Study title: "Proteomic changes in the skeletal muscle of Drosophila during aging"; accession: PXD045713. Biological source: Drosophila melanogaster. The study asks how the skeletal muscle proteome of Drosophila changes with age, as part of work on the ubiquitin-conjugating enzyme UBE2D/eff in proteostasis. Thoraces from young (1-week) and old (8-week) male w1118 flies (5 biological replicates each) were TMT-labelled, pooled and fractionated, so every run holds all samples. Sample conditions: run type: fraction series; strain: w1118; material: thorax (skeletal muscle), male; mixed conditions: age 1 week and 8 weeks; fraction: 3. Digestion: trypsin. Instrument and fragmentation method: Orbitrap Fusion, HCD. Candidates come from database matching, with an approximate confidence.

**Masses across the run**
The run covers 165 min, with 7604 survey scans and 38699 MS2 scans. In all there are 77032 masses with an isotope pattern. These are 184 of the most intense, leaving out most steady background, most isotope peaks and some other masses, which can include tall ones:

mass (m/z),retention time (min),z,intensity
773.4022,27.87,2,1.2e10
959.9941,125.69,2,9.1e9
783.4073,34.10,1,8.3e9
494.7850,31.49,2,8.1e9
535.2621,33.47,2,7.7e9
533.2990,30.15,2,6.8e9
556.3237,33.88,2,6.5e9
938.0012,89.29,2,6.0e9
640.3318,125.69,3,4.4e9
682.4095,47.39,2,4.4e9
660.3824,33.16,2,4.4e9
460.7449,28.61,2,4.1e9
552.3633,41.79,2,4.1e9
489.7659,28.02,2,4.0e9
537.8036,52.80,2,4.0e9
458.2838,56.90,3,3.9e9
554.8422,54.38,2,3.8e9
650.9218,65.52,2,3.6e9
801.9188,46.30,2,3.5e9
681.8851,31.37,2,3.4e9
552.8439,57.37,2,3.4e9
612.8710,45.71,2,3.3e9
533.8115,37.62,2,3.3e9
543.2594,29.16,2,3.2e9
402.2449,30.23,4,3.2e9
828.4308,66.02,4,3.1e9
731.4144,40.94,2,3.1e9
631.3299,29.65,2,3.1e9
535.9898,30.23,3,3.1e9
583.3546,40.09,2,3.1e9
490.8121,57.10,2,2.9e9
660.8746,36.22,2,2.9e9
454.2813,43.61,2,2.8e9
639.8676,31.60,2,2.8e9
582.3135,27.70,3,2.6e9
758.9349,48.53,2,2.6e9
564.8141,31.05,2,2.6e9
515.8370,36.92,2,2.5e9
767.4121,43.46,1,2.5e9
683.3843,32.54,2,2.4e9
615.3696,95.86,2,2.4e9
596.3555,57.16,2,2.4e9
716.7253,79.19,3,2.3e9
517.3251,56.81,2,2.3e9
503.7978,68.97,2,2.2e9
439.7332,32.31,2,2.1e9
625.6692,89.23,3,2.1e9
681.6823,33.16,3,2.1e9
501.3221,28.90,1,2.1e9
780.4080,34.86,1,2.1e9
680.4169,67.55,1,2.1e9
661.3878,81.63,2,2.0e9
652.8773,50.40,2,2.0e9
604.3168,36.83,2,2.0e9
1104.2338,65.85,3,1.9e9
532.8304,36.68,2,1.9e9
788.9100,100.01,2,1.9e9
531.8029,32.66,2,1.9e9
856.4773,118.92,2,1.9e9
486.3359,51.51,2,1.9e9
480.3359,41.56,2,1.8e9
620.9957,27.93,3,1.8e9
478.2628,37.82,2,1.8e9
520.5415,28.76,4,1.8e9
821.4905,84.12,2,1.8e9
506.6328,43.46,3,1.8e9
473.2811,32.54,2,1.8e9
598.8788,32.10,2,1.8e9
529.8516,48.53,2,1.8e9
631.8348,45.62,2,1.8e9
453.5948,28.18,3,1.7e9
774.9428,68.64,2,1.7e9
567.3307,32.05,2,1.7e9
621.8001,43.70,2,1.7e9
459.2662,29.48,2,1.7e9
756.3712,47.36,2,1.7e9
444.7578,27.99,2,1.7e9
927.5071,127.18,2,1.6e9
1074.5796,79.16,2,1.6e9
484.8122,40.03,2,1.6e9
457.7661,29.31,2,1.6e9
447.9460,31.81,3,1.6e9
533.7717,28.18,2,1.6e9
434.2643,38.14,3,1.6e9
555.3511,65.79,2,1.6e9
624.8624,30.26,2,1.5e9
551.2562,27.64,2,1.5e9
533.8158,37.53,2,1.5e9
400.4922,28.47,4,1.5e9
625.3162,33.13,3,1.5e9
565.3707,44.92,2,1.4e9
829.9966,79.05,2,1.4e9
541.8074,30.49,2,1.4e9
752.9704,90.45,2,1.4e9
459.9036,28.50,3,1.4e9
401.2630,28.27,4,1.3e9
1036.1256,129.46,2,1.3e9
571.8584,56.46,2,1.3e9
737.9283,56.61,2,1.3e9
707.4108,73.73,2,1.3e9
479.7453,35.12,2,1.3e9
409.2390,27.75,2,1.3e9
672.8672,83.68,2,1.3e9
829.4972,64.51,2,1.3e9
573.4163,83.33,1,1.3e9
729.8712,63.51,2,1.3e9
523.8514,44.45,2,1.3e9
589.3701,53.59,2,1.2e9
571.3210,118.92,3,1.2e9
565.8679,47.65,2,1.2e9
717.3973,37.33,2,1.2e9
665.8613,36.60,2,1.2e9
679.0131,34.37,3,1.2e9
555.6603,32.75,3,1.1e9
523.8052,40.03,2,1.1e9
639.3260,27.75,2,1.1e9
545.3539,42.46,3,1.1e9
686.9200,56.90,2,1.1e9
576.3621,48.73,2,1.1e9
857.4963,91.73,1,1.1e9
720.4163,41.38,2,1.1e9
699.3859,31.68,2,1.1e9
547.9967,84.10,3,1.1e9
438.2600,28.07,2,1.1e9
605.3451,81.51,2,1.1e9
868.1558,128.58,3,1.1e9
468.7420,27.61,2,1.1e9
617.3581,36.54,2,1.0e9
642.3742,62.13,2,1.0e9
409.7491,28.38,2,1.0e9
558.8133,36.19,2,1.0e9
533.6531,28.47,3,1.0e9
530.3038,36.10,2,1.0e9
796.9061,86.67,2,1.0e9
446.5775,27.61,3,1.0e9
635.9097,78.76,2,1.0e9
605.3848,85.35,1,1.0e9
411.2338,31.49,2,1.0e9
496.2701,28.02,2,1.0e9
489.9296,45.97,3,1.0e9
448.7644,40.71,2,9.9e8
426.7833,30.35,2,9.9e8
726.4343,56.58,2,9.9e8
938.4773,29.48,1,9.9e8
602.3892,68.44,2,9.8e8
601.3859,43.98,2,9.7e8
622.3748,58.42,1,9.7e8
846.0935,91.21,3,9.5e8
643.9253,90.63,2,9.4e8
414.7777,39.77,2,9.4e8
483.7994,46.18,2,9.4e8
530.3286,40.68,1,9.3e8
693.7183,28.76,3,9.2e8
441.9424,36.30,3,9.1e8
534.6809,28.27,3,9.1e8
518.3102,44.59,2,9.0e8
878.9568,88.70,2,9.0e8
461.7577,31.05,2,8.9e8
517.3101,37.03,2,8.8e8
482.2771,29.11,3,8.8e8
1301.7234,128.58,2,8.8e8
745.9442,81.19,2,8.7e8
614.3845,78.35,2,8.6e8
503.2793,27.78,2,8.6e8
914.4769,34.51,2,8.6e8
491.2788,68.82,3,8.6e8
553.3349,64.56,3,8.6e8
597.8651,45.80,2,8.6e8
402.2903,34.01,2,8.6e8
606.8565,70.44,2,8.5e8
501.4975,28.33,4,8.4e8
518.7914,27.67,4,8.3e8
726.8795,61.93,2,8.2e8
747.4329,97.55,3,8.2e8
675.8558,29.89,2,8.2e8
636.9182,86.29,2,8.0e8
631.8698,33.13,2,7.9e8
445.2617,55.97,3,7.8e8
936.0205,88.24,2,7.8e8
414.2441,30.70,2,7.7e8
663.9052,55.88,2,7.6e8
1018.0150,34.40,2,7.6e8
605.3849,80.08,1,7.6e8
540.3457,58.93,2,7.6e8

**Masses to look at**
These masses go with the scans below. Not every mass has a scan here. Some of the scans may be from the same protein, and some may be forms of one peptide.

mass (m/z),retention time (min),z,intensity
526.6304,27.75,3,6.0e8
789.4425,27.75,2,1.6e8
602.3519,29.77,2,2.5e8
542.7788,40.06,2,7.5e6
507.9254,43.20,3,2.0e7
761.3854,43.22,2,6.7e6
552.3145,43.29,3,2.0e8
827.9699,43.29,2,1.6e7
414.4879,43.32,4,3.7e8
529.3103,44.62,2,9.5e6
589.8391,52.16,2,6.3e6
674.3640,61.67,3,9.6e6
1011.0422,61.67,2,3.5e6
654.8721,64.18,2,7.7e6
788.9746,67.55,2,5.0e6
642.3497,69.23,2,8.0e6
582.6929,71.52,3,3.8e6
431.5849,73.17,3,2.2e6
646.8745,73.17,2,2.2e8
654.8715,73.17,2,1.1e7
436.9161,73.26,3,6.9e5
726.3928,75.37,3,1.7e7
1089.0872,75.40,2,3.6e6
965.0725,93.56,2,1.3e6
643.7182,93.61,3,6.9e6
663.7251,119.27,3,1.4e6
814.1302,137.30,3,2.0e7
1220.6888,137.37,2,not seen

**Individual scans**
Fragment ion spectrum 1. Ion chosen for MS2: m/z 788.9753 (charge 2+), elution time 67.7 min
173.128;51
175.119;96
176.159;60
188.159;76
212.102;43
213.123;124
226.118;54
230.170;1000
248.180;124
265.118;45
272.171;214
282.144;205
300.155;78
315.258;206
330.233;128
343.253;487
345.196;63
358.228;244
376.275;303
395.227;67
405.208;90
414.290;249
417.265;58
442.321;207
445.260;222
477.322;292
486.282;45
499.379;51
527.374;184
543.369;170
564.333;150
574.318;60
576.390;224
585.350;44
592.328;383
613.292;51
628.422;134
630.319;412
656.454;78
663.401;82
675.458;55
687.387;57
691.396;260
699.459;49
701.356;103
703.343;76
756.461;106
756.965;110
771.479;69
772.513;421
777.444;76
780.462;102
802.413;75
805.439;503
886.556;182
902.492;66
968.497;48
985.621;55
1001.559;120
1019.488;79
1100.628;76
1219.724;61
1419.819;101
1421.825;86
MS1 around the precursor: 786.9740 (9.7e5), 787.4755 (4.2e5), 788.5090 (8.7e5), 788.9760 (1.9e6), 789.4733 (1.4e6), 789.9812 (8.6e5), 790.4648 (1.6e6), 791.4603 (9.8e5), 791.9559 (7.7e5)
Fragment annotation:
y1: 376.275
y2: 477.322
y3: 576.390
y4: 675.458
y5: 772.513
y6: 886.556
y7: 985.621
y9: 1219.724
b1: 358.228
b2: 445.260
b3: 592.328
b4: 691.396
b5: 805.439
b6: 902.492
b7: 1001.559
b8: 1100.628
b3-18: 574.318
a1: 330.233
a2: 417.265
a3: 564.333
a4: 663.401
a5: 777.444
p-17(2+): 780.462
int NP: 212.102
cleaved tag: 230.170
Putative IDs:
#1 [TMT6plex]-QSFVNPVVTK[TMT6plex] (confidence 0.99)
Protein: CG4973 protein (CG4973, A0ANM9)

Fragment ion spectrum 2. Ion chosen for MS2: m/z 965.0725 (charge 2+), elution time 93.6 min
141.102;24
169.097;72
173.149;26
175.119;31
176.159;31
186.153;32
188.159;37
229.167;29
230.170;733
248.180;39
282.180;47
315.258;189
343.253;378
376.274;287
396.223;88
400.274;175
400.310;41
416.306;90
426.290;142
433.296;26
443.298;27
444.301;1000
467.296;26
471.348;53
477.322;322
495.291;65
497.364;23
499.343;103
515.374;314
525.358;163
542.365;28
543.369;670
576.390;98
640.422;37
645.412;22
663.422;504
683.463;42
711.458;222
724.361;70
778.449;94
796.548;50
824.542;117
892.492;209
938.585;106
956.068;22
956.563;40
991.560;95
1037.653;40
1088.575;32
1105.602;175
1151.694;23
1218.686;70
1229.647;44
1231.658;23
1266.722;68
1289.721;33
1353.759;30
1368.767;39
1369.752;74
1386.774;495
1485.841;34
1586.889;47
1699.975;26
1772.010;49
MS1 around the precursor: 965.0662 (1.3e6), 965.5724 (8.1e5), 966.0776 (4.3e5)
Fragment annotation:
y1: 376.274
y2: 477.322
y3: 576.390
y4: 663.422
y5: 778.449
y6: 892.492
y7: 991.560
y8: 1105.602
y9: 1218.686
y10: 1289.721
y11: 1386.774
y12: 1485.841
y13: 1586.889
b1: 343.253
b2: 444.301
b3: 543.369
b4: 640.422
b5: 711.458
b6: 824.542
b7: 938.585
b8: 1037.653
b9: 1151.694
b10: 1266.722
b11: 1353.759
y4-18: 645.412
y8-17: 1088.575
y11-18: 1368.767
y11-17: 1369.752
b2-18: 426.290
b3-18: 525.358
a1: 315.258
a2: 416.306
a3: 515.374
a5: 683.463
a6: 796.548
p-18(2+): 956.068
p-17(2+): 956.563
int PA-28: 141.102
int PA: 169.097
int PAI: 282.180
int PAIN: 396.223
int PAINV: 495.291
cleaved tag: 230.170
Putative IDs:
#1 [TMT6plex]-LTVPAINVNDSVTK[TMT6plex] (confidence 0.99)
Protein: Adenosylhomocysteinase-like 2 (AhcyL2, P50245)

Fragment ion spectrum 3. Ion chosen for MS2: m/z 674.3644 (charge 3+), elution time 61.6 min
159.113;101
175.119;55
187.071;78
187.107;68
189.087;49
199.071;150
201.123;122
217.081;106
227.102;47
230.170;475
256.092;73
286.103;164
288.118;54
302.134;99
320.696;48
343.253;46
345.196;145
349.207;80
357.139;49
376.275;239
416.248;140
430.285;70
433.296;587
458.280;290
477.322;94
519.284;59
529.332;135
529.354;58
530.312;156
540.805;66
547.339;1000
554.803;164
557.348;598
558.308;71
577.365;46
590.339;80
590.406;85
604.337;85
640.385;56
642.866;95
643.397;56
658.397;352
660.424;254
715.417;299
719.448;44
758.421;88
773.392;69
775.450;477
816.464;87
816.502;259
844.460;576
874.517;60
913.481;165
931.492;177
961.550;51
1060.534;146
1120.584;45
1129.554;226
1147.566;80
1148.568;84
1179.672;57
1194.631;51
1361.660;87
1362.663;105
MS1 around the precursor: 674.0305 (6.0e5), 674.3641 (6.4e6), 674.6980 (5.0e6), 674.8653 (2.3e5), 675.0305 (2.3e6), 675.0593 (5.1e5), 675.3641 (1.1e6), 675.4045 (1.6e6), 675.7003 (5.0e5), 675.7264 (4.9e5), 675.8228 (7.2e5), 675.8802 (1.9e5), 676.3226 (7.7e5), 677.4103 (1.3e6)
Fragment annotation:
y1: 376.275
y2: 433.296
y3: 547.339
y4: 660.424
y5: 775.450
y6: 874.517
y7: 961.550
b1: 345.196
b2: 458.280
b3: 557.348
b4: 658.397
b5: 715.417
b6: 844.460
b7: 931.492
b8: 1060.534
b9: 1147.566
b11: 1361.660
y3-18: 529.332
y3-17: 530.312
y4-17: 643.397
y5-17: 758.421
y13-18(2+): 773.392
b4-18: 640.385
b7-18: 913.481
b9-18: 1129.554
a2: 430.285
a3: 529.354
a6: 816.464
int SV-28: 159.113
int GE: 187.071
int SV: 187.107
int ES-28: 189.087
int ES-18: 199.071
int VT: 201.123
int ES: 217.081
int TGE: 288.118
int SVD: 302.134
cleaved tag: 230.170
b9+i: 1148.568
b11+i: 1362.663
Putative IDs:
#1 [TMT6plex]-DLVTGESESVDINGK[TMT6plex] (confidence 0.99)
Protein: Fondue, isoform B (fon, Q9VIX7)

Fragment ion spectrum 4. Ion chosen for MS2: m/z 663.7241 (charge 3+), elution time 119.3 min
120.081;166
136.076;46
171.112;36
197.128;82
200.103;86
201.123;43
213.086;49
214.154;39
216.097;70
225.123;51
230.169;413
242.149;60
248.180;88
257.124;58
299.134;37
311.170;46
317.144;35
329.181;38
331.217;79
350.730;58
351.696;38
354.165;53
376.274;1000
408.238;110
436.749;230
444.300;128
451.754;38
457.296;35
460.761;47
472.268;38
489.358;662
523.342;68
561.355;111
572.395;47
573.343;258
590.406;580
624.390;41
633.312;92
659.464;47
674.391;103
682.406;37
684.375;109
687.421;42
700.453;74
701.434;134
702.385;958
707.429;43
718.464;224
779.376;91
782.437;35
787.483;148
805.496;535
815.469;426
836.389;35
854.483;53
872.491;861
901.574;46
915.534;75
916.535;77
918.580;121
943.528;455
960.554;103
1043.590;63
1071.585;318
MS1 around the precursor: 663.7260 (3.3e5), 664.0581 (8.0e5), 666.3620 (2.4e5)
Fragment annotation:
y1: 376.274
y2: 489.358
y3: 590.406
y4: 718.464
y5: 805.496
y6: 918.580
b1: 331.217
b2: 444.300
b3: 573.343
b4: 702.385
b5: 815.469
b6: 872.491
b7: 943.528
b8: 1071.585
y3-18: 572.395
y4-18: 700.453
y4-17: 701.434
y4-18(2+): 350.730
y5-18: 787.483
b4-18: 684.375
b6-18: 854.483
a4: 674.391
a7: 915.534
a8: 1043.590
int LG: 171.112
int AQ: 200.103
int LS: 201.123
int QL-28: 214.154
int SQ: 216.097
int QL: 242.149
int GAQ: 257.124
int SQT-18: 299.134
int QLS-18: 311.170
int SQT: 317.144
int QLS: 329.181
cleaved tag: 230.169
a7+i: 916.535
Putative IDs:
#1 [TMT6plex]-TLEELGAQLSQTLK[TMT6plex] (confidence 0.99)
Protein: Integrin beta-nu (Itgbn, Q27591)

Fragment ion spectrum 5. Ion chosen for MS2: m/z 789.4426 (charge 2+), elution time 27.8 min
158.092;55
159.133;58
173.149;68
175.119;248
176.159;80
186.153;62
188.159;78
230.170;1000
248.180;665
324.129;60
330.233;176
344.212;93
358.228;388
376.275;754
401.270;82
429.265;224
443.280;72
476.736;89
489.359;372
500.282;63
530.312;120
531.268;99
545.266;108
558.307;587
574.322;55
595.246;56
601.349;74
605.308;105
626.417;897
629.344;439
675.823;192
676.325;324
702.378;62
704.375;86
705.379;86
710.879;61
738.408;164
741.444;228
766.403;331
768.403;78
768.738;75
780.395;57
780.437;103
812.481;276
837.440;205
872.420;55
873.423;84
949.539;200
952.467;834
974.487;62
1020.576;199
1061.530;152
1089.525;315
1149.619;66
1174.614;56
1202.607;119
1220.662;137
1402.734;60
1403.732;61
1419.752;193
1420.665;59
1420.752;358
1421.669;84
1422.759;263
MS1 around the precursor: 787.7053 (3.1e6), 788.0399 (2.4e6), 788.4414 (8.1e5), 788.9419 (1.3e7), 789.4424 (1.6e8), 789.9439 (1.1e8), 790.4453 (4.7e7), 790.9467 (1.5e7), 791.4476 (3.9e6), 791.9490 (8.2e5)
Fragment annotation:
y1: 376.275
y2: 489.359
y3: 626.417
y4: 741.444
y5: 812.481
y6: 949.539
y7: 1020.576
y8: 1149.619
y9: 1220.662
b1: 358.228
b2: 429.265
b3: 558.307
b4: 629.344
b5: 766.403
b6: 837.440
b7: 952.467
b7(2+): 476.736
b8: 1089.525
b8(2+): 545.266
b9: 1202.607
a1: 330.233
a2: 401.270
a3: 530.312
a4: 601.349
a5: 738.408
a8: 1061.530
a9: 1174.614
p-18(2+): 780.437
int HAD: 324.129
cleaved tag: 230.170
Putative IDs:
#1 [TMT6plex]-QAEAHADHIK[TMT6plex] (confidence 0.99)
Protein: MICOS complex subunit Mic60 (Mitofilin, P91928)

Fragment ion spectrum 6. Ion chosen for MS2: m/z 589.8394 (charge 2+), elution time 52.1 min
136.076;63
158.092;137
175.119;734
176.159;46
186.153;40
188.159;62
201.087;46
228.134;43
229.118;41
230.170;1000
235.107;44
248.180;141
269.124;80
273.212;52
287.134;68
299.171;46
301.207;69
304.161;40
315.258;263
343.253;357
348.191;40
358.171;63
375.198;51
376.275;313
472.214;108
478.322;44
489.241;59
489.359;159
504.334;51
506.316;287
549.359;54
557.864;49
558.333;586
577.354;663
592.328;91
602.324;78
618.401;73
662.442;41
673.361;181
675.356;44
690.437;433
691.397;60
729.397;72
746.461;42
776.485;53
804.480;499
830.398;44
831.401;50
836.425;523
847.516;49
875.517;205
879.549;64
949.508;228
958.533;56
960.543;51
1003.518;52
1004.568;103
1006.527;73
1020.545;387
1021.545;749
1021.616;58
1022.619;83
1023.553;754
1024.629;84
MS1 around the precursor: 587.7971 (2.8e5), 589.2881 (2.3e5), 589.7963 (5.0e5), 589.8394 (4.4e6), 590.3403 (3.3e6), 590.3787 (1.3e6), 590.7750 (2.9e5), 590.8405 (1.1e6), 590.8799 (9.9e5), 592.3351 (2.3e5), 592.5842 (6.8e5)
Fragment annotation:
y1: 175.119
y2: 304.161
y3: 375.198
y4: 489.241
y5: 602.324
y6: 673.361
y7: 836.425
b1: 343.253
b2: 506.316
b3: 577.354
b4: 690.437
b5: 804.480
b6: 875.517
b7: 1004.568
y1-17: 158.092
y2-17: 287.134
y3-17: 358.171
y4-17: 472.214
a1: 315.258
a2: 478.322
a3: 549.359
a4: 662.442
a5: 776.485
int AE: 201.087
int LN: 228.134
int YA: 235.107
int ALN: 299.171
int YAL: 348.191
Y immonium: 136.076
cleaved tag: 230.170
Putative IDs:
#1 [TMT6plex]-LYALNAER (confidence 0.99)
Protein: Serine/threonine-protein phosphatase 4 regulatory subunit 3 (flfl, Q9VFS5)

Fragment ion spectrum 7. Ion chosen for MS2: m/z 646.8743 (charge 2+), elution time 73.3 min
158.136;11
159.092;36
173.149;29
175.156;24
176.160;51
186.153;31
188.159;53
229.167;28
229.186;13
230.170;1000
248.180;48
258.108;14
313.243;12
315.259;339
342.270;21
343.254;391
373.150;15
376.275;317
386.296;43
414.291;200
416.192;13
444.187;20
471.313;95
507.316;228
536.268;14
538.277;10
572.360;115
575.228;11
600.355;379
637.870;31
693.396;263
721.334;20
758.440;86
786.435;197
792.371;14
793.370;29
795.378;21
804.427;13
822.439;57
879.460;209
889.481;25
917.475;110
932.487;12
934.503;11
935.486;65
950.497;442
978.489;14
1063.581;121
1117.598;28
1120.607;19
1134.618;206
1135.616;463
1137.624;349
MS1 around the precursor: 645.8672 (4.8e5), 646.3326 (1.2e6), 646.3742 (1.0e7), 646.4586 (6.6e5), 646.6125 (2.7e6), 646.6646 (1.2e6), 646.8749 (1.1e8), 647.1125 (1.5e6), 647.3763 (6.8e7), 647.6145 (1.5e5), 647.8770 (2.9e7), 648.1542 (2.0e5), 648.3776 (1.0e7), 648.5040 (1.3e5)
Fragment annotation:
y1: 376.275
y2: 507.316
y3: 693.396
y4: 822.439
y5: 879.460
y6: 950.497
b1: 343.254
b2: 414.291
b3: 471.313
b4: 600.355
b5: 786.435
b6: 917.475
y4-18: 804.427
y6-18: 932.487
a1: 315.259
a2: 386.296
a4: 572.360
a5: 758.440
a6: 889.481
p-18(2+): 637.870
int AGE: 258.108
int GEW: 373.150
int AGEW: 444.187
W immonium: 159.092
cleaved tag: 230.170
Putative IDs:
#1 [TMT6plex]-IAGEWMK[TMT6plex] (confidence 0.99)
Protein: MICOS complex subunit Mic60 (Mitofilin, P91928)

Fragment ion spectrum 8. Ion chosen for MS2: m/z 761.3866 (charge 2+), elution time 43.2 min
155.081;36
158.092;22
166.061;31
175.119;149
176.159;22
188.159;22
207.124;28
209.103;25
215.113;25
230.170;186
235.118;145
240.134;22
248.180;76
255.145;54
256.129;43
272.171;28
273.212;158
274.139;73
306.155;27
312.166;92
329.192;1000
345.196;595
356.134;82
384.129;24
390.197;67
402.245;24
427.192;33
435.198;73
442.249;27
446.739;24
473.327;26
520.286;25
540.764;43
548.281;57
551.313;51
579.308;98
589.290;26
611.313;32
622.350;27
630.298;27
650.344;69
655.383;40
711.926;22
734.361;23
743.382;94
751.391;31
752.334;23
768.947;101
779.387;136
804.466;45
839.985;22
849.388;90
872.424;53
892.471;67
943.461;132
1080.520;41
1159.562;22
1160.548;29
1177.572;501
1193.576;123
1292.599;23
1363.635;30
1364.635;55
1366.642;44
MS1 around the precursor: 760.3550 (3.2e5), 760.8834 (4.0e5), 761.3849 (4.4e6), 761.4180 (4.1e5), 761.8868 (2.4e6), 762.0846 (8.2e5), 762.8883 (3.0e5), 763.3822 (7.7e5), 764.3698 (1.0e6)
Fragment annotation:
y1: 175.119
y2: 272.171
y3: 329.192
y5: 630.298
y6: 743.382
y7: 872.424
y8: 943.461
y9: 1080.520
y9(2+): 540.764
y10: 1177.572
y10(2+): 589.290
b1: 345.196
b2: 442.249
b3: 579.308
b4: 650.344
b5: 779.387
b5(2+): 390.197
b6: 892.471
b6(2+): 446.739
b8: 1193.576
y1-17: 158.092
y2-17: 255.145
y3-17: 312.166
y4-17: 427.192
y10-18: 1159.562
y10-17: 1160.548
a3: 551.313
a4: 622.350
a5: 751.391
int GP: 155.081
int PH-28: 207.124
int HA: 209.103
int PH: 235.118
int PHA: 306.155
int PHAE: 435.198
int PHAEL: 548.281
int PHAELW: 734.361
cleaved tag: 230.170
Putative IDs:
#1 [TMT6plex]-DPHAELWDGPR (confidence 0.99)
Protein: GH19483p (Dmel\CG9581, Q9W5W7)

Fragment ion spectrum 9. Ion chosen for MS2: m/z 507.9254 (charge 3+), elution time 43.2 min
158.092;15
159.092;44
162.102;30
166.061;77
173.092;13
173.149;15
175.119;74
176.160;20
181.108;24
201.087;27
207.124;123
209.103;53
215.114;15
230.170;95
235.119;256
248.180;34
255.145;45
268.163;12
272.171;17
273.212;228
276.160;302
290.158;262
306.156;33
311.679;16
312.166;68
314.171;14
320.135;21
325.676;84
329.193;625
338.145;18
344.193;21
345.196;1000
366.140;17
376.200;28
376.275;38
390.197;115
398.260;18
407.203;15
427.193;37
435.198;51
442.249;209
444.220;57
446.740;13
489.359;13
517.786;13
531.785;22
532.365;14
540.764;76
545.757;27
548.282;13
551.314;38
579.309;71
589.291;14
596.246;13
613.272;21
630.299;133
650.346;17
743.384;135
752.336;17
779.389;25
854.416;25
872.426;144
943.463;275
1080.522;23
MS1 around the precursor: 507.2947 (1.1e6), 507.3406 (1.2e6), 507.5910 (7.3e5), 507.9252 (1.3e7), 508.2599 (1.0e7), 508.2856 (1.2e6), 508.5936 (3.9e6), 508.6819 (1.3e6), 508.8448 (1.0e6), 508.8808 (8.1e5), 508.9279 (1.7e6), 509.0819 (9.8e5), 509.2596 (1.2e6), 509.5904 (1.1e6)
Same neutral mass as scan 8, at another charge and at about the same time. Recurring here: scan 8's y3, y5, y6, y7, y8, y9, y9(2+) and y10(2+).
Fragment annotation:
y1: 175.119
y2: 272.171
y3: 329.193
y4: 444.220
y5: 630.299
y6: 743.384
y7: 872.426
y8: 943.463
y9: 1080.522
y9(2+): 540.764
y10(2+): 589.291
b1: 345.196
b2: 442.249
b3: 579.309
b3(2+): 290.158
b4: 650.346
b4(2+): 325.676
b5: 779.389
b5(2+): 390.197
b6(2+): 446.740
y1-17: 158.092
y2-17: 255.145
y3-17: 312.166
y4-17: 427.193
y5-17: 613.272
y7-18: 854.416
a3: 551.314
int AE-28: 173.092
int HA-28: 181.108
int AE: 201.087
int PH-28: 207.124
int HA: 209.103
int PH: 235.119
int PHA: 306.156
int AEL: 314.171
int HAE-18: 320.135
int HAE: 338.145
int PHAE: 435.198
int PHAEL: 548.282
W immonium: 159.092
cleaved tag: 230.170
Putative IDs:
#1 [TMT6plex]-DPHAELWDGPR (confidence 0.99)
Protein: GH19483p (Dmel\CG9581, Q9W5W7)

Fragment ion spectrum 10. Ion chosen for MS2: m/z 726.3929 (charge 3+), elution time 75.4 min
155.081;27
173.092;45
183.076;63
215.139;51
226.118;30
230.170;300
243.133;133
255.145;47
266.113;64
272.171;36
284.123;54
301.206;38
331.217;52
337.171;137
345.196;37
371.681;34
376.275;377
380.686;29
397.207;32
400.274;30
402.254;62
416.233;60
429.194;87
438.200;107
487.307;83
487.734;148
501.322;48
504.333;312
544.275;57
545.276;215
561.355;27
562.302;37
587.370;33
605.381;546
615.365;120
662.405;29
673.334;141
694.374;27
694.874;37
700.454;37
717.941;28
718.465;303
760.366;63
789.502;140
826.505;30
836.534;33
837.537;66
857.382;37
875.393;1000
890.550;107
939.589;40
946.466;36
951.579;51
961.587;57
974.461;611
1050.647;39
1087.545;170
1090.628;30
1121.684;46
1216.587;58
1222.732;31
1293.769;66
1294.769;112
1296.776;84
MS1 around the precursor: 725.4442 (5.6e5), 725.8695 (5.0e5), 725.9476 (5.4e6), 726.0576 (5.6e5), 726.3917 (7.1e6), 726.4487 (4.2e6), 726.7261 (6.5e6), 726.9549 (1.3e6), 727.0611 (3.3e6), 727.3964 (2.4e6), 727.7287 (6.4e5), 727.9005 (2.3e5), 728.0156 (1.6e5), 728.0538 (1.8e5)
Fragment annotation:
y1: 376.275
y2: 504.333
y3: 605.381
y4: 718.465
y5: 789.502
y6: 890.550
y7: 961.587
y8: 1090.628
b1: 345.196
b2: 416.233
b3: 545.276
b4: 673.334
b5: 760.366
b6: 875.393
b7: 974.461
b8: 1087.545
b9: 1216.587
y2-17: 487.307
y3-18: 587.370
y4-18: 700.454
b6-18: 857.382
a7: 946.466
int AT-18: 155.081
int AT: 173.092
int LT: 215.139
int LE: 243.133
cleaved tag: 230.170
Putative IDs:
#1 [TMT6plex]-DAEQSDVLEATALTQK[TMT6plex] (confidence 0.99)
Protein: ALG1, chitobiosyldiphosphodolichol beta-mannosyltransferase (Alg1, Q9VEE9)

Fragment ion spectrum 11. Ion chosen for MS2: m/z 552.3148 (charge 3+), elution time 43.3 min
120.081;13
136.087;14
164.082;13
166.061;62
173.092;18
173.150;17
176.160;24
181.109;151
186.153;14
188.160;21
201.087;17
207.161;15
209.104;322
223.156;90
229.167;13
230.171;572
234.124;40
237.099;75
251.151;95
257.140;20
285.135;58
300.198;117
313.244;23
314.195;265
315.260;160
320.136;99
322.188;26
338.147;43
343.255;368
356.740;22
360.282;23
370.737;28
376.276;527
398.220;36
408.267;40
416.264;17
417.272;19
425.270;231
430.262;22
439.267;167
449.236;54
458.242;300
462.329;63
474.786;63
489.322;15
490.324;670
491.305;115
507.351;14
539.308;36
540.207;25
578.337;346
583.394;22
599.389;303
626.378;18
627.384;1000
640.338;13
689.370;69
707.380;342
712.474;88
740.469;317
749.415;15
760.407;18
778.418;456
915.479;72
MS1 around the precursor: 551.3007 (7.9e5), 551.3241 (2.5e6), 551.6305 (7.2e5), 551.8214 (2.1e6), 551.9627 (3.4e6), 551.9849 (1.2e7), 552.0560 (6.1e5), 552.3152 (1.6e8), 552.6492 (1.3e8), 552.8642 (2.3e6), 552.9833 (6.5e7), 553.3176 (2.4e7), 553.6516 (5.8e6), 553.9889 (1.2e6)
Fragment annotation:
y1: 376.276
y2: 491.305
y3: 578.337
y4: 707.380
y5: 778.418
y6: 915.479
y6(2+): 458.242
b1: 343.255
b2: 490.324
b3: 627.384
b3(2+): 314.195
b4: 740.469
b4(2+): 370.737
b5(2+): 439.267
b6(2+): 474.786
b7(2+): 539.308
b9(2+): 640.338
y4-18: 689.370
y5-18: 760.407
y6-18(2+): 449.236
b5-18(2+): 430.262
a1: 315.260
a2: 462.329
a3: 599.389
a4: 712.474
int AE-28: 173.092
int HA-28: 181.109
int AE: 201.087
int HA: 209.104
int HI-28: 223.156
int HI: 251.151
int FH-28: 257.140
int FH: 285.135
int HAE-18: 320.136
int IHA: 322.188
int HAE: 338.147
int FHI: 398.220
F immonium: 120.081
cleaved tag: 230.171
Putative IDs:
#1 [TMT6plex]-IFHIHAESDK[TMT6plex] (confidence 0.99)
Protein: MICOS complex subunit Mic60 (Mitofilin, P91928)

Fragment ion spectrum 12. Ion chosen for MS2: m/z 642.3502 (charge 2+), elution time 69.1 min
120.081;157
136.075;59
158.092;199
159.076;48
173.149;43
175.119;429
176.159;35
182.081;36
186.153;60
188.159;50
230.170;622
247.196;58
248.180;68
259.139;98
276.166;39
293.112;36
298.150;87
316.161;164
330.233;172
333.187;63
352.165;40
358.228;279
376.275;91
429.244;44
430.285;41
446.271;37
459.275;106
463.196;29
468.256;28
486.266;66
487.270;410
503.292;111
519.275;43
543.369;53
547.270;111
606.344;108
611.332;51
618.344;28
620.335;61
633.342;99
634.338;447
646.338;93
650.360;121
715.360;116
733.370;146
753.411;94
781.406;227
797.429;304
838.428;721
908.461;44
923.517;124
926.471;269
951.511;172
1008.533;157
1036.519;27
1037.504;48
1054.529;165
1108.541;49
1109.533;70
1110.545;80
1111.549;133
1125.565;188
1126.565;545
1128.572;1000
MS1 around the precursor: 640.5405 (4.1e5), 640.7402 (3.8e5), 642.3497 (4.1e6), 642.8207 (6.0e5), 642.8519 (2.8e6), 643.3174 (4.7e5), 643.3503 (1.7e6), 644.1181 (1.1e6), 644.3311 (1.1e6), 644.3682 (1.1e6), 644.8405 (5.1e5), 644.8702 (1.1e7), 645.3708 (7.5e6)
Fragment annotation:
y1: 175.119
y2: 276.166
y3: 333.187
y4: 446.271
y5: 503.292
y6: 650.360
y7: 797.429
y8: 926.471
b1: 358.228
b2: 487.270
b3: 634.338
b4: 781.406
b5: 838.428
b6: 951.511
b7: 1008.533
y1-17: 158.092
y2-17: 259.139
y3-17: 316.161
y4-17: 429.244
y5-17: 486.266
y8-18: 908.461
a1: 330.233
a2: 459.275
a3: 606.344
a4: 753.411
a6: 923.517
p-18(2+): 633.342
int GT: 159.076
int FFG: 352.165
F immonium: 120.081
cleaved tag: 230.170
Putative IDs:
#1 [TMT6plex]-QEFFGLGTR (confidence 0.99)
Protein: FI07236p (antdh-RA, C9QP79)

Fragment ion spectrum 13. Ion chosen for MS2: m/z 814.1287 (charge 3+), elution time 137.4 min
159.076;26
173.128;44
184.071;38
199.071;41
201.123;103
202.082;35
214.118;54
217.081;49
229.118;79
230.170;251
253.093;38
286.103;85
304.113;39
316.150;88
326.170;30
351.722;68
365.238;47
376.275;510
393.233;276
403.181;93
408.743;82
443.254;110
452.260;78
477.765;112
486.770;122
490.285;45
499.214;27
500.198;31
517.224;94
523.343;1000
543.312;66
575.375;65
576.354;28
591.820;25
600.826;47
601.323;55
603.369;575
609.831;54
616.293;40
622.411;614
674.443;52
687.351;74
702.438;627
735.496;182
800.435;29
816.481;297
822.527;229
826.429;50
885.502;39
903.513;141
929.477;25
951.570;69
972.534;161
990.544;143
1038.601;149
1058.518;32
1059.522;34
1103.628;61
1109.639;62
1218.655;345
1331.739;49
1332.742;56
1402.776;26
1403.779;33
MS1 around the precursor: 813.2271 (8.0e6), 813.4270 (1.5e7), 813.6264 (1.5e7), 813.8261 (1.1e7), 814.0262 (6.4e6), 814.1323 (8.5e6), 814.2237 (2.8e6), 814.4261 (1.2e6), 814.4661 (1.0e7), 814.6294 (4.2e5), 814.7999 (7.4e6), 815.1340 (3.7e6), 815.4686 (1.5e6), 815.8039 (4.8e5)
Fragment annotation:
y1: 376.275
y2: 523.343
y3: 622.411
y4: 735.496
y5: 822.527
y6: 951.570
y7: 1038.601
y8: 1109.639
b1: 393.233
b2: 490.285
b3: 603.369
b4: 702.438
b5: 816.481
b6: 903.513
b7: 990.544
b8: 1103.628
b9: 1218.655
b10: 1331.739
b11: 1402.776
b6-18: 885.502
b7-18: 972.534
a1: 365.238
a3: 575.375
a4: 674.443
int AS: 159.076
int SL-28: 173.128
int NS-18: 184.071
int SE-18: 199.071
int SL: 201.123
int NS: 202.082
int VN: 214.118
int SE: 217.081
int LD: 229.118
int SES-18: 286.103
int SES: 304.113
int SLD: 316.150
int SSLD: 403.181
cleaved tag: 230.170
b10+i: 1332.742
b11+i: 1403.779
Putative IDs:
#1 [TMT6plex]-YPIVNSSLDLASESLVFK[TMT6plex] (confidence 0.99)
Protein: Dihydrolipoamide acetyltransferase component of pyruvate dehydrogenase complex (Dbct, Q9VXY3)

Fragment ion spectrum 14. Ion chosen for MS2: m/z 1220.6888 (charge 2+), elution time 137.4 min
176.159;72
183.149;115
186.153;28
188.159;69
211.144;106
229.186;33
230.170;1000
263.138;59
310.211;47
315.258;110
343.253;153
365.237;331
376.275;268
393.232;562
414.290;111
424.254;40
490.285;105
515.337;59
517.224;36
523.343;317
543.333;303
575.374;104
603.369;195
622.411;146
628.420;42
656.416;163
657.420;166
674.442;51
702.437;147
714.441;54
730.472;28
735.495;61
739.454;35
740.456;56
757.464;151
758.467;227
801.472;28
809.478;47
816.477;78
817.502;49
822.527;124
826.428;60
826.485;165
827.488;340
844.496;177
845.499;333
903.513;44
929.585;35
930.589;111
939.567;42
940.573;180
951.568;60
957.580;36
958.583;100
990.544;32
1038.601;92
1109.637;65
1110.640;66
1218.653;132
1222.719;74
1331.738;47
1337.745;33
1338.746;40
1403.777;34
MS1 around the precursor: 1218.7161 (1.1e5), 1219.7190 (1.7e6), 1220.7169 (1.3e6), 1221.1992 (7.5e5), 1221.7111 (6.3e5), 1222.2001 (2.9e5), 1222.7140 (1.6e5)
The same neutral mass as scan 13, at another charge and at about the same time. The peaks in common include that scan's y1, y2, y3, y4, y5, y6, y7 and y8.
Fragment annotation:
y1: 376.275
y2: 523.343
y3: 622.411
y4: 735.495
y5: 822.527
y6: 951.568
y7: 1038.601
y8: 1109.637
y9: 1222.719
y10: 1337.745
b1: 393.232
b2: 490.285
b3: 603.369
b4: 702.437
b5: 816.477
b6: 903.513
b7: 990.544
b9: 1218.653
b10: 1331.738
a1: 365.237
a3: 575.374
a4: 674.442
int PIV: 310.211
int PIVN: 424.254
cleaved tag: 230.170
y8+i: 1110.640
y10+i: 1338.746
Putative IDs:
#1 [TMT6plex]-YPIVNSSLDLASESLVFK[TMT6plex] (confidence 0.99)
Protein: Dihydrolipoamide acetyltransferase component of pyruvate dehydrogenase complex (Dbct, Q9VXY3)

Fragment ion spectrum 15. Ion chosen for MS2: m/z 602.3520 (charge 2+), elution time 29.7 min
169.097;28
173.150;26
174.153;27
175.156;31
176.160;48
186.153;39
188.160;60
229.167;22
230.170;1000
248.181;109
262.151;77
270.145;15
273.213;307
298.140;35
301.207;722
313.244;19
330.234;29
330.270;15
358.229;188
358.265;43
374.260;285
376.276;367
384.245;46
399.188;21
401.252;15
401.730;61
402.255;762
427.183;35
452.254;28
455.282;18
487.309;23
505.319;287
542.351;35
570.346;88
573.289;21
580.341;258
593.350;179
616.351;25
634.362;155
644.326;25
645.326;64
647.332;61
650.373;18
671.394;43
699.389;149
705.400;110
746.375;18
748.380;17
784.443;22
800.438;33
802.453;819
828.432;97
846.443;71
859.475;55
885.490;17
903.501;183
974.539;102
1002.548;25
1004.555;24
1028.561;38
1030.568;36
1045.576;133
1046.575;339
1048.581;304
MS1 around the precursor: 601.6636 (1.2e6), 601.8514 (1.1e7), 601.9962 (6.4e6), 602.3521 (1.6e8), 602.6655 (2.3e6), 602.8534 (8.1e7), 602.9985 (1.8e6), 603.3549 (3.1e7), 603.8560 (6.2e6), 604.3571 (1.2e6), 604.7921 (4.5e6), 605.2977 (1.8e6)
Fragment annotation:
y1: 376.276
y2: 505.319
y3: 634.362
y4: 705.400
y5: 802.453
y5(2+): 401.730
y6: 903.501
y6(2+): 452.254
b1: 301.207
b2: 402.255
b4: 570.346
b5: 699.389
b6: 828.432
y1-18: 358.265
y2-18: 487.309
y3-18: 616.351
y5-18: 784.443
y6-18: 885.490
b2-18: 384.245
a1: 273.213
a2: 374.260
a4: 542.351
a5: 671.394
a6: 800.438
p-18(2+): 593.350
int PA: 169.097
int TPA: 270.145
int PAE: 298.140
int TPAE: 399.188
int PAEE: 427.183
cleaved tag: 230.170
Putative IDs:
#1 [TMT6plex]-ATPAEEK[TMT6plex] (confidence 0.99)
Protein: MICOS complex subunit Mic60 (Mitofilin, P91928)

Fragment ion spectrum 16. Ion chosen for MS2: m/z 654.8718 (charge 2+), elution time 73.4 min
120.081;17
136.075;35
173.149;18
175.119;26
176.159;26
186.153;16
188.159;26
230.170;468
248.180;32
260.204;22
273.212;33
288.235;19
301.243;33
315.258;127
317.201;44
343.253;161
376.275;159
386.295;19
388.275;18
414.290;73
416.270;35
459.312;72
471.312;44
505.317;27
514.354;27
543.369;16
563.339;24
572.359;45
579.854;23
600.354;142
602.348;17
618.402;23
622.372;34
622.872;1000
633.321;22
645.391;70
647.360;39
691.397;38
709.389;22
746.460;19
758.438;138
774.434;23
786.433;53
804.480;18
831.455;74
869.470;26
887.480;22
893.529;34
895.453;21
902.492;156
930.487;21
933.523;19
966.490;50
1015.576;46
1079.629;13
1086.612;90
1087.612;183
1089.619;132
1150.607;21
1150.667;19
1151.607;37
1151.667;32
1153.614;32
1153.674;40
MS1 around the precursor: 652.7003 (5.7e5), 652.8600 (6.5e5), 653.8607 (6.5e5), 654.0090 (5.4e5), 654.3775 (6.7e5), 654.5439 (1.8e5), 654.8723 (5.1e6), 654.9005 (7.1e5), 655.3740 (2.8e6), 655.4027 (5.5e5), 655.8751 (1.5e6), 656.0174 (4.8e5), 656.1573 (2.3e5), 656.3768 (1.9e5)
Relative to scan 7, the neutral mass is about 16.00 Da heavier. Shared peaks include that scan's b1, b2, b3, b4, b5 and y1. Shifted by that mass: scan 7's y3 to 709.389, y5 to 895.453, y6 to 966.490.
Fragment annotation:
y1: 376.275
y3: 709.389
y5: 895.453
y6: 966.490
b1: 343.253
b2: 414.290
b3: 471.312
b4: 600.354
b5: 786.433
y2-64: 459.312
y3-64: 645.391
y4-64: 774.434
y5-64: 831.455
y6-64: 902.492
b6-64: 869.470
a1: 315.258
a2: 386.295
a4: 572.359
a5: 758.438
p-64(2+): 622.872
cleaved tag: 230.170
Putative IDs:
#1 [TMT6plex]-IAGEWM[Oxidation]K[TMT6plex] (confidence 0.99)
Protein: MICOS complex subunit Mic60 (Mitofilin, P91928)

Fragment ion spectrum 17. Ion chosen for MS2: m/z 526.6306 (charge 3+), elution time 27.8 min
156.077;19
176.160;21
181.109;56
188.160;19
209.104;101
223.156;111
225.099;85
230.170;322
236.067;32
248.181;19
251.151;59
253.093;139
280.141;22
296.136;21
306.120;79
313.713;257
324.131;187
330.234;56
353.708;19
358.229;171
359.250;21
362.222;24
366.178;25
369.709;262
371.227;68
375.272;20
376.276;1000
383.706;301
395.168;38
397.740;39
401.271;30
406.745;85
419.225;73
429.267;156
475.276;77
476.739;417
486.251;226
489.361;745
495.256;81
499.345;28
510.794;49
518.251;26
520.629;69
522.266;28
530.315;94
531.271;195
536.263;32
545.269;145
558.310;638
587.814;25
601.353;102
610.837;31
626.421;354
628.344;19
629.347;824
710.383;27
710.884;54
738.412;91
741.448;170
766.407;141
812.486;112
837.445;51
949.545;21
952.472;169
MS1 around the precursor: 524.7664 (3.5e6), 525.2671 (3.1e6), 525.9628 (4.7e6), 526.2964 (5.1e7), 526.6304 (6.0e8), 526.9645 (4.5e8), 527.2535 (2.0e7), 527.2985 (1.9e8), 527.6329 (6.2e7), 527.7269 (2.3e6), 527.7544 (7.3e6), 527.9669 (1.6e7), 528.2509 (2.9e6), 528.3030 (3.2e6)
The same neutral mass as scan 5, in a different charge state and at about the same time. The peaks in common include that scan's b7(2+), b8(2+), y1, y2, y3, y4, y5 and y6.
Fragment annotation:
y1: 376.276
y2: 489.361
y3: 626.421
y3(2+): 313.713
y4: 741.448
y4(2+): 371.227
y5: 812.486
y5(2+): 406.745
y6: 949.545
y6(2+): 475.276
y7(2+): 510.794
y9(2+): 610.837
b1: 358.229
b2: 429.267
b3: 558.310
b4: 629.347
b5: 766.407
b5(2+): 383.706
b6: 837.445
b6(2+): 419.225
b7: 952.472
b7(2+): 476.739
b8(2+): 545.269
y1-17: 359.250
y4-18(2+): 362.222
y5-18(2+): 397.740
b8-18(2+): 536.263
a1: 330.234
a2: 401.271
a3: 530.315
a4: 601.353
a5: 738.412
p-18(3+): 520.629
int AH-28: 181.109
int AH: 209.104
int HI-28: 223.156
int DH-28: 225.099
int HI: 251.151
int DH: 253.093
int AHA: 280.141
int HAD: 324.131
int DHI: 366.178
int AHAD: 395.168
cleaved tag: 230.170
Putative IDs:
#1 [TMT6plex]-QAEAHADHIK[TMT6plex] (confidence 0.99)
Protein: MICOS complex subunit Mic60 (Mitofilin, P91928)

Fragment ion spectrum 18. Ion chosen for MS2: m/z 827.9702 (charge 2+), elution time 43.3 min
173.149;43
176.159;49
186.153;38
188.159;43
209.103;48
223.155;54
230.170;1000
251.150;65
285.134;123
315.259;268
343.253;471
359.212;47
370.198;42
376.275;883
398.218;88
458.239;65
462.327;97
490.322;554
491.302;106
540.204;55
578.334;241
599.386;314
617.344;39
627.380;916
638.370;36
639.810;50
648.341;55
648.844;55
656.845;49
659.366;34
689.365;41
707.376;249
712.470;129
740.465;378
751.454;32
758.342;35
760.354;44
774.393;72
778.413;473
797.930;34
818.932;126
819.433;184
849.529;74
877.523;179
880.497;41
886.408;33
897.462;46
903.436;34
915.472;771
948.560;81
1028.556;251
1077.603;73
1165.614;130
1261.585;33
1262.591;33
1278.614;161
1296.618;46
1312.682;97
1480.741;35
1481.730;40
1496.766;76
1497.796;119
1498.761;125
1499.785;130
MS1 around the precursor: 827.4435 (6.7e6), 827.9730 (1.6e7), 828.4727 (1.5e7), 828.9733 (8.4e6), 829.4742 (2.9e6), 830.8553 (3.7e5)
Same neutral mass as scan 11, at another charge and at about the same time. The peaks in common include that scan's b4, y1, y2, y3, y4, y5, y6 and y6(2+).
Fragment annotation:
y1: 376.275
y2: 491.302
y3: 578.334
y4: 707.376
y5: 778.413
y6: 915.472
y6(2+): 458.239
y7: 1028.556
y8: 1165.614
y9: 1312.682
y9(2+): 656.845
b1: 343.253
b2: 490.322
b3: 627.380
b4: 740.465
b5: 877.523
b6: 948.560
b7: 1077.603
y4-18: 689.365
y6-18: 897.462
a1: 315.259
a2: 462.327
a3: 599.386
a4: 712.470
a5: 849.529
int HA: 209.103
int HI-28: 223.155
int HI: 251.150
int FH: 285.134
int FHI: 398.218
cleaved tag: 230.170
Putative IDs:
#1 [TMT6plex]-IFHIHAESDK[TMT6plex] (confidence 0.99)
Protein: MICOS complex subunit Mic60 (Mitofilin, P91928)

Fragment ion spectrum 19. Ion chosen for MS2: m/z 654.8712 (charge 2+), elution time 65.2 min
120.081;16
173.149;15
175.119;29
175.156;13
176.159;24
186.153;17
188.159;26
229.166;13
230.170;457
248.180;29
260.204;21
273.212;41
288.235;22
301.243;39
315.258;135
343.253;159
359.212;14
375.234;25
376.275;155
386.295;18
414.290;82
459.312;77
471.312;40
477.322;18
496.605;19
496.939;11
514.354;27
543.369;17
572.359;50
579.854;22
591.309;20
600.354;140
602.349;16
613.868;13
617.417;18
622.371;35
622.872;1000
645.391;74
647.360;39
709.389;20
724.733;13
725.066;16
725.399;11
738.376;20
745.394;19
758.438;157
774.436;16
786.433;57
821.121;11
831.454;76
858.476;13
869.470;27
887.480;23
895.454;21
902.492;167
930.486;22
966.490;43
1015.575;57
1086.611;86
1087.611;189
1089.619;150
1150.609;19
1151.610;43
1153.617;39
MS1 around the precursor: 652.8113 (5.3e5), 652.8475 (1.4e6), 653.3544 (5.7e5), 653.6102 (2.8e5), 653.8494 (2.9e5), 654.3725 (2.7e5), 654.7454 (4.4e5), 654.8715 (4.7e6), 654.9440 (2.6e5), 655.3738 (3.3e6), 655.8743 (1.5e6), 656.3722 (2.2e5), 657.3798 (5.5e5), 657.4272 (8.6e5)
Same precursor as scan 16, but 8 min earlier. Recurring here: that scan's b2, b3, b4, b5, y1, y3, y5 and y6.
Fragment annotation:
y1: 376.275
y3: 709.389
y5: 895.454
y6: 966.490
b1: 343.253
b2: 414.290
b3: 471.312
b4: 600.354
b5: 786.433
y2-64: 459.312
y3-64: 645.391
y4-64: 774.436
y5-64: 831.454
y6-64: 902.492
b6-64: 869.470
a1: 315.258
a2: 386.295
a4: 572.359
a5: 758.438
p-64(2+): 622.872
cleaved tag: 230.170
Putative IDs:
#1 [TMT6plex]-IAGEWM[Oxidation]K[TMT6plex] (confidence 0.99)
Protein: MICOS complex subunit Mic60 (Mitofilin, P91928)

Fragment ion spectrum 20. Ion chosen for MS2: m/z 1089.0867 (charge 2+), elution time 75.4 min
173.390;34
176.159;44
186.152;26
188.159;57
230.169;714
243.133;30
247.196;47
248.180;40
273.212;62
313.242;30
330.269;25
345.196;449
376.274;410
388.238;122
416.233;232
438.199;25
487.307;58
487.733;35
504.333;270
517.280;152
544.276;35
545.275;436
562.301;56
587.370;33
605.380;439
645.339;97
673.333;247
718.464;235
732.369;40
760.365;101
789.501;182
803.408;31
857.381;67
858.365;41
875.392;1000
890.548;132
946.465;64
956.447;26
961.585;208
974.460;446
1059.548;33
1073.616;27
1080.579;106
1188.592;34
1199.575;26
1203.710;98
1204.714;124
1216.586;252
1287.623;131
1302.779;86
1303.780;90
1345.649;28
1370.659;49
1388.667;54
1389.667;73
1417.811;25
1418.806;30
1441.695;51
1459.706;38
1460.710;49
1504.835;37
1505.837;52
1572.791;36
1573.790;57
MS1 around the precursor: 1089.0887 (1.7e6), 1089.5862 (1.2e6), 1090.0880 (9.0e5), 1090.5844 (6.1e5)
Same neutral mass as scan 10, at another charge and at about the same time. Shared peaks include scan 10's b9, y1, y2, y3, y4, y5, y6 and y7.
Fragment annotation:
y1: 376.274
y2: 504.333
y3: 605.380
y4: 718.464
y5: 789.501
y6: 890.548
y7: 961.585
y9: 1203.710
y10: 1302.779
y11: 1417.811
y12: 1504.835
b1: 345.196
b2: 416.233
b3: 545.275
b4: 673.333
b5: 760.365
b6: 875.392
b7: 974.460
b9: 1216.586
b10: 1287.623
b11: 1388.667
b12: 1459.706
b13: 1572.791
y2-17: 487.307
y3-18: 587.370
b6-18: 857.381
b6-17: 858.365
b7-18: 956.447
b11-18: 1370.659
b12-18: 1441.695
a2: 388.238
a3: 517.280
a4: 645.339
a5: 732.369
a7: 946.465
a9: 1188.592
p-17(2+): 1080.579
int LE: 243.133
cleaved tag: 230.169
y9+i: 1204.714
y10+i: 1303.780
b11+i: 1389.667
y11+i: 1418.806
b12+i: 1460.710
y12+i: 1505.837
b13+i: 1573.790
Putative IDs:
#1 [TMT6plex]-DAEQSDVLEATALTQK[TMT6plex] (confidence 0.99)
Protein: ALG1, chitobiosyldiphosphodolichol beta-mannosyltransferase (Alg1, Q9VEE9)

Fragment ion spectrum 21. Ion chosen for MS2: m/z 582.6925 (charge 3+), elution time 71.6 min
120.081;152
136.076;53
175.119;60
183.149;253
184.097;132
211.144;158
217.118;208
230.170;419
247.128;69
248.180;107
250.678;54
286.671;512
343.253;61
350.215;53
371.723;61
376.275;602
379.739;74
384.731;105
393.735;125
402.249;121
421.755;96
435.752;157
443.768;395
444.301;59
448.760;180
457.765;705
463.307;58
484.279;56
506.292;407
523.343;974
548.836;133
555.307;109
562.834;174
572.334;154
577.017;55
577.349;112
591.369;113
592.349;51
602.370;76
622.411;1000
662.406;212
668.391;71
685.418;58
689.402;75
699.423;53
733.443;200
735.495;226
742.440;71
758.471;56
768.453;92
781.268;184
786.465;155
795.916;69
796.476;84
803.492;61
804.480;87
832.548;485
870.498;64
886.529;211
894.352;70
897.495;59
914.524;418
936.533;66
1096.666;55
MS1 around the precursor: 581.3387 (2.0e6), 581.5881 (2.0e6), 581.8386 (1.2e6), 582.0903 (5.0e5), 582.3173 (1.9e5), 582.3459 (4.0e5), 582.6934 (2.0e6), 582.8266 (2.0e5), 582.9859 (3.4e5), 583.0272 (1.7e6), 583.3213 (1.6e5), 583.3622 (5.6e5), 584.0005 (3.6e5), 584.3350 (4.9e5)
Fragment annotation:
y1: 376.275
y2: 523.343
y3: 622.411
y4: 735.495
y5: 832.548
b3: 572.334
b3(2+): 286.671
b4: 685.418
b5: 786.465
b5(2+): 393.735
b6: 914.524
b6(2+): 457.765
b7(2+): 506.292
b8(2+): 562.834
b3-17: 555.307
b4-17: 668.391
b5-18: 768.453
b5-18(2+): 384.731
b6-17: 897.495
b6-18(2+): 448.760
a5: 758.471
a6: 886.529
p-17(3+): 577.017
int PI-28: 183.149
int PI: 211.144
F immonium: 120.081
cleaved tag: 230.170
p-17(3+)+i: 577.349
Putative IDs:
#1 [TMT6plex]-RADLTQPIVFK[TMT6plex] (confidence 0.99)
Protein: GEO02494p1 (Dmel\CG42245, B7Z0I5)

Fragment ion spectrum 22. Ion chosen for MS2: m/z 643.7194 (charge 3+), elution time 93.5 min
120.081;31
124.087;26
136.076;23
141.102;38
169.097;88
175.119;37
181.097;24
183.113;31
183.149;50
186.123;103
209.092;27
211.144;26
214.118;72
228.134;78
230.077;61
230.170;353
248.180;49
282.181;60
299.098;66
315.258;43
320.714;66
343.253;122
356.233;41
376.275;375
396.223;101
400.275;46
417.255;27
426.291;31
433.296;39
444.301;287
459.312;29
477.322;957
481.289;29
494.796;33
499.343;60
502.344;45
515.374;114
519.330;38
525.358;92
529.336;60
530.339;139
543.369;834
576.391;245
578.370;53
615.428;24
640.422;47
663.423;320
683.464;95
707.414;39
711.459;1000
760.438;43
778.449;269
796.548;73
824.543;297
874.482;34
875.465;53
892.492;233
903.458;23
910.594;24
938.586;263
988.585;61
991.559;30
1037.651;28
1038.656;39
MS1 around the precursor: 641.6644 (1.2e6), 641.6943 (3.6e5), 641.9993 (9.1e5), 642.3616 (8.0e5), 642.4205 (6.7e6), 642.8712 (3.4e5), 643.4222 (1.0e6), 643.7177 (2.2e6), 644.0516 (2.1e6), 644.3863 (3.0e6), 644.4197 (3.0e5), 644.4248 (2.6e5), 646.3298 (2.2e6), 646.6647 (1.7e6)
The same neutral mass as scan 2, at another charge and at about the same time. Shared peaks include scan 2's b8, y1, y2, y3, y4, y5, y6 and y7.
Fragment annotation:
y1: 376.275
y2: 477.322
y3: 576.391
y4: 663.423
y5: 778.449
y6: 892.492
y7: 991.559
b1: 343.253
b2: 444.301
b3: 543.369
b4: 640.422
b5: 711.459
b6: 824.543
b7: 938.586
b8: 1037.651
y2-18: 459.312
y5-18: 760.438
y6-18: 874.482
y6-17: 875.465
b2-18: 426.291
b3-18: 525.358
a1: 315.258
a3: 515.374
a5: 683.464
a6: 796.548
a7: 910.594
int PA-28: 141.102
int PA: 169.097
int NV-28: 186.123
int NV: 214.118
int IN: 228.134
int ND: 230.077
int PAI: 282.181
int PAIN: 396.223
cleaved tag: 230.170
Putative IDs:
#1 [TMT6plex]-LTVPAINVNDSVTK[TMT6plex] (confidence 0.99)
Protein: Adenosylhomocysteinase-like 2 (AhcyL2, P50245)

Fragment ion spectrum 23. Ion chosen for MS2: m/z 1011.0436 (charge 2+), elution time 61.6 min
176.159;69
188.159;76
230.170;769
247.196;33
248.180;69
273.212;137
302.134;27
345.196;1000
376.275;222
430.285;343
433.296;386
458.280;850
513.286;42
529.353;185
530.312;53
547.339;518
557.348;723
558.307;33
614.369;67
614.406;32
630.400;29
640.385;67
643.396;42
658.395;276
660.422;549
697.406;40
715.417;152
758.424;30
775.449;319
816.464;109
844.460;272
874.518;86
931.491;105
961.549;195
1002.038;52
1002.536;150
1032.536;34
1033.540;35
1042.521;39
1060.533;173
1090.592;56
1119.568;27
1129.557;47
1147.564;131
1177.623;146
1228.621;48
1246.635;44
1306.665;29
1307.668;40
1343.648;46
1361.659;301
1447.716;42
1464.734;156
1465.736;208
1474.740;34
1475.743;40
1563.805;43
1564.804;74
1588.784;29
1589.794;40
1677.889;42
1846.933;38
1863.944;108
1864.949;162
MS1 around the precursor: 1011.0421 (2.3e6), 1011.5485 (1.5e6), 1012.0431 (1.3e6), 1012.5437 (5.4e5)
The same neutral mass as scan 3, in a different charge state and at about the same time. Recurring here: that scan's b11, y1, y2, y3, y4, y5, y6 and y7.
Fragment annotation:
y1: 376.275
y2: 433.296
y3: 547.339
y4: 660.422
y5: 775.449
y6: 874.518
y7: 961.549
y8: 1090.592
y9: 1177.623
y10: 1306.665
y12: 1464.734
y13: 1563.805
b1: 345.196
b2: 458.280
b3: 557.348
b4: 658.395
b5: 715.417
b6: 844.460
b7: 931.491
b8: 1060.533
b9: 1147.564
b10: 1246.635
b11: 1361.659
b12: 1474.740
b13: 1588.784
y3-17: 530.312
y4-17: 643.396
y5-17: 758.424
y12-17: 1447.716
b4-18: 640.385
b5-18: 697.406
b8-18: 1042.521
b9-18: 1129.557
b10-18: 1228.621
b11-18: 1343.648
a2: 430.285
a3: 529.353
a4: 630.400
a6: 816.464
a8: 1032.536
a9: 1119.568
p-18(2+): 1002.038
p-17(2+): 1002.536
int SVD: 302.134
cleaved tag: 230.170
a8+i: 1033.540
y10+i: 1307.668
y12+i: 1465.736
b12+i: 1475.743
y13+i: 1564.804
b13+i: 1589.794
Putative IDs:
#1 [TMT6plex]-DLVTGESESVDINGK[TMT6plex] (confidence 0.99)
Protein: Fondue, isoform B (fon, Q9VIX7)

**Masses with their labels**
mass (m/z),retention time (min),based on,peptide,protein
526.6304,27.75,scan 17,[TMT6plex]-QAEAHADHIK[TMT6plex],Mitofilin
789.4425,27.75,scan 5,[TMT6plex]-QAEAHADHIK[TMT6plex],Mitofilin
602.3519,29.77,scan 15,[TMT6plex]-ATPAEEK[TMT6plex],Mitofilin
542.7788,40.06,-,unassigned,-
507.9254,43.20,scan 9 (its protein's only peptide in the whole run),[TMT6plex]-DPHAELWDGPR,GH19483p (Q9W5W7) (rests on one peptide)
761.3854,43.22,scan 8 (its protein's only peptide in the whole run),[TMT6plex]-DPHAELWDGPR,GH19483p (Q9W5W7) (rests on one peptide)
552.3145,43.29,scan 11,[TMT6plex]-IFHIHAESDK[TMT6plex],Mitofilin
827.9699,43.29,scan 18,[TMT6plex]-IFHIHAESDK[TMT6plex],Mitofilin
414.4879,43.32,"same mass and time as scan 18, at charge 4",[TMT6plex]-IFHIHAESDK[TMT6plex],Mitofilin
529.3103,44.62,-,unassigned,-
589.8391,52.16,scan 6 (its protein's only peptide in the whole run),[TMT6plex]-LYALNAER,flfl (rests on one peptide)
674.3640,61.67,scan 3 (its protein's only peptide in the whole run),[TMT6plex]-DLVTGESESVDINGK[TMT6plex],fon (rests on one peptide)
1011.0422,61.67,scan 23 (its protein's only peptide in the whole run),[TMT6plex]-DLVTGESESVDINGK[TMT6plex],fon (rests on one peptide)
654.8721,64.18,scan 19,[TMT6plex]-IAGEWM[Oxidation]K[TMT6plex],Mitofilin
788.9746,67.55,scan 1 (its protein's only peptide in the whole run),[TMT6plex]-QSFVNPVVTK[TMT6plex],CG4973 protein (A0ANM9) (rests on one peptide)
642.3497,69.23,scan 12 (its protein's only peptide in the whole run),[TMT6plex]-QEFFGLGTR,antdh-RA (rests on one peptide)
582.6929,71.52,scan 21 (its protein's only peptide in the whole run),[TMT6plex]-RADLTQPIVFK[TMT6plex],GEO02494p1 (B7Z0I5) (rests on one peptide)
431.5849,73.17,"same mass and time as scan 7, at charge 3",[TMT6plex]-IAGEWMK[TMT6plex],Mitofilin
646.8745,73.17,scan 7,[TMT6plex]-IAGEWMK[TMT6plex],Mitofilin
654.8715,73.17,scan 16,[TMT6plex]-IAGEWM[Oxidation]K[TMT6plex],Mitofilin
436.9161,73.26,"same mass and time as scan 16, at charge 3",[TMT6plex]-IAGEWM[Oxidation]K[TMT6plex],Mitofilin
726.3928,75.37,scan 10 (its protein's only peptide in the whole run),[TMT6plex]-DAEQSDVLEATALTQK[TMT6plex],Alg1 (rests on one peptide)
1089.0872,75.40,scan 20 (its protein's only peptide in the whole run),[TMT6plex]-DAEQSDVLEATALTQK[TMT6plex],Alg1 (rests on one peptide)
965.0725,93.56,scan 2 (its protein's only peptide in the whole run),[TMT6plex]-LTVPAINVNDSVTK[TMT6plex],AhcyL2 (rests on one peptide)
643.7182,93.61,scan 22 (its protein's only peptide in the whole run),[TMT6plex]-LTVPAINVNDSVTK[TMT6plex],AhcyL2 (rests on one peptide)
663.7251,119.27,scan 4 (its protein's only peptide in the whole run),[TMT6plex]-TLEELGAQLSQTLK[TMT6plex],Itgbn (rests on one peptide)
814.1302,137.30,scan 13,[TMT6plex]-YPIVNSSLDLASESLVFK[TMT6plex],Dbct
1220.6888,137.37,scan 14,[TMT6plex]-YPIVNSSLDLASESLVFK[TMT6plex],Dbct

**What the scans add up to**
- Scans 5, 7, 11, 15, 16, 17, 18 and 19: 4 peptides of MICOS complex subunit Mic60 (Mitofilin, P91928). These scans cover residues 177-183, 456-465, 474-483 and 706-712 of its 739 residues.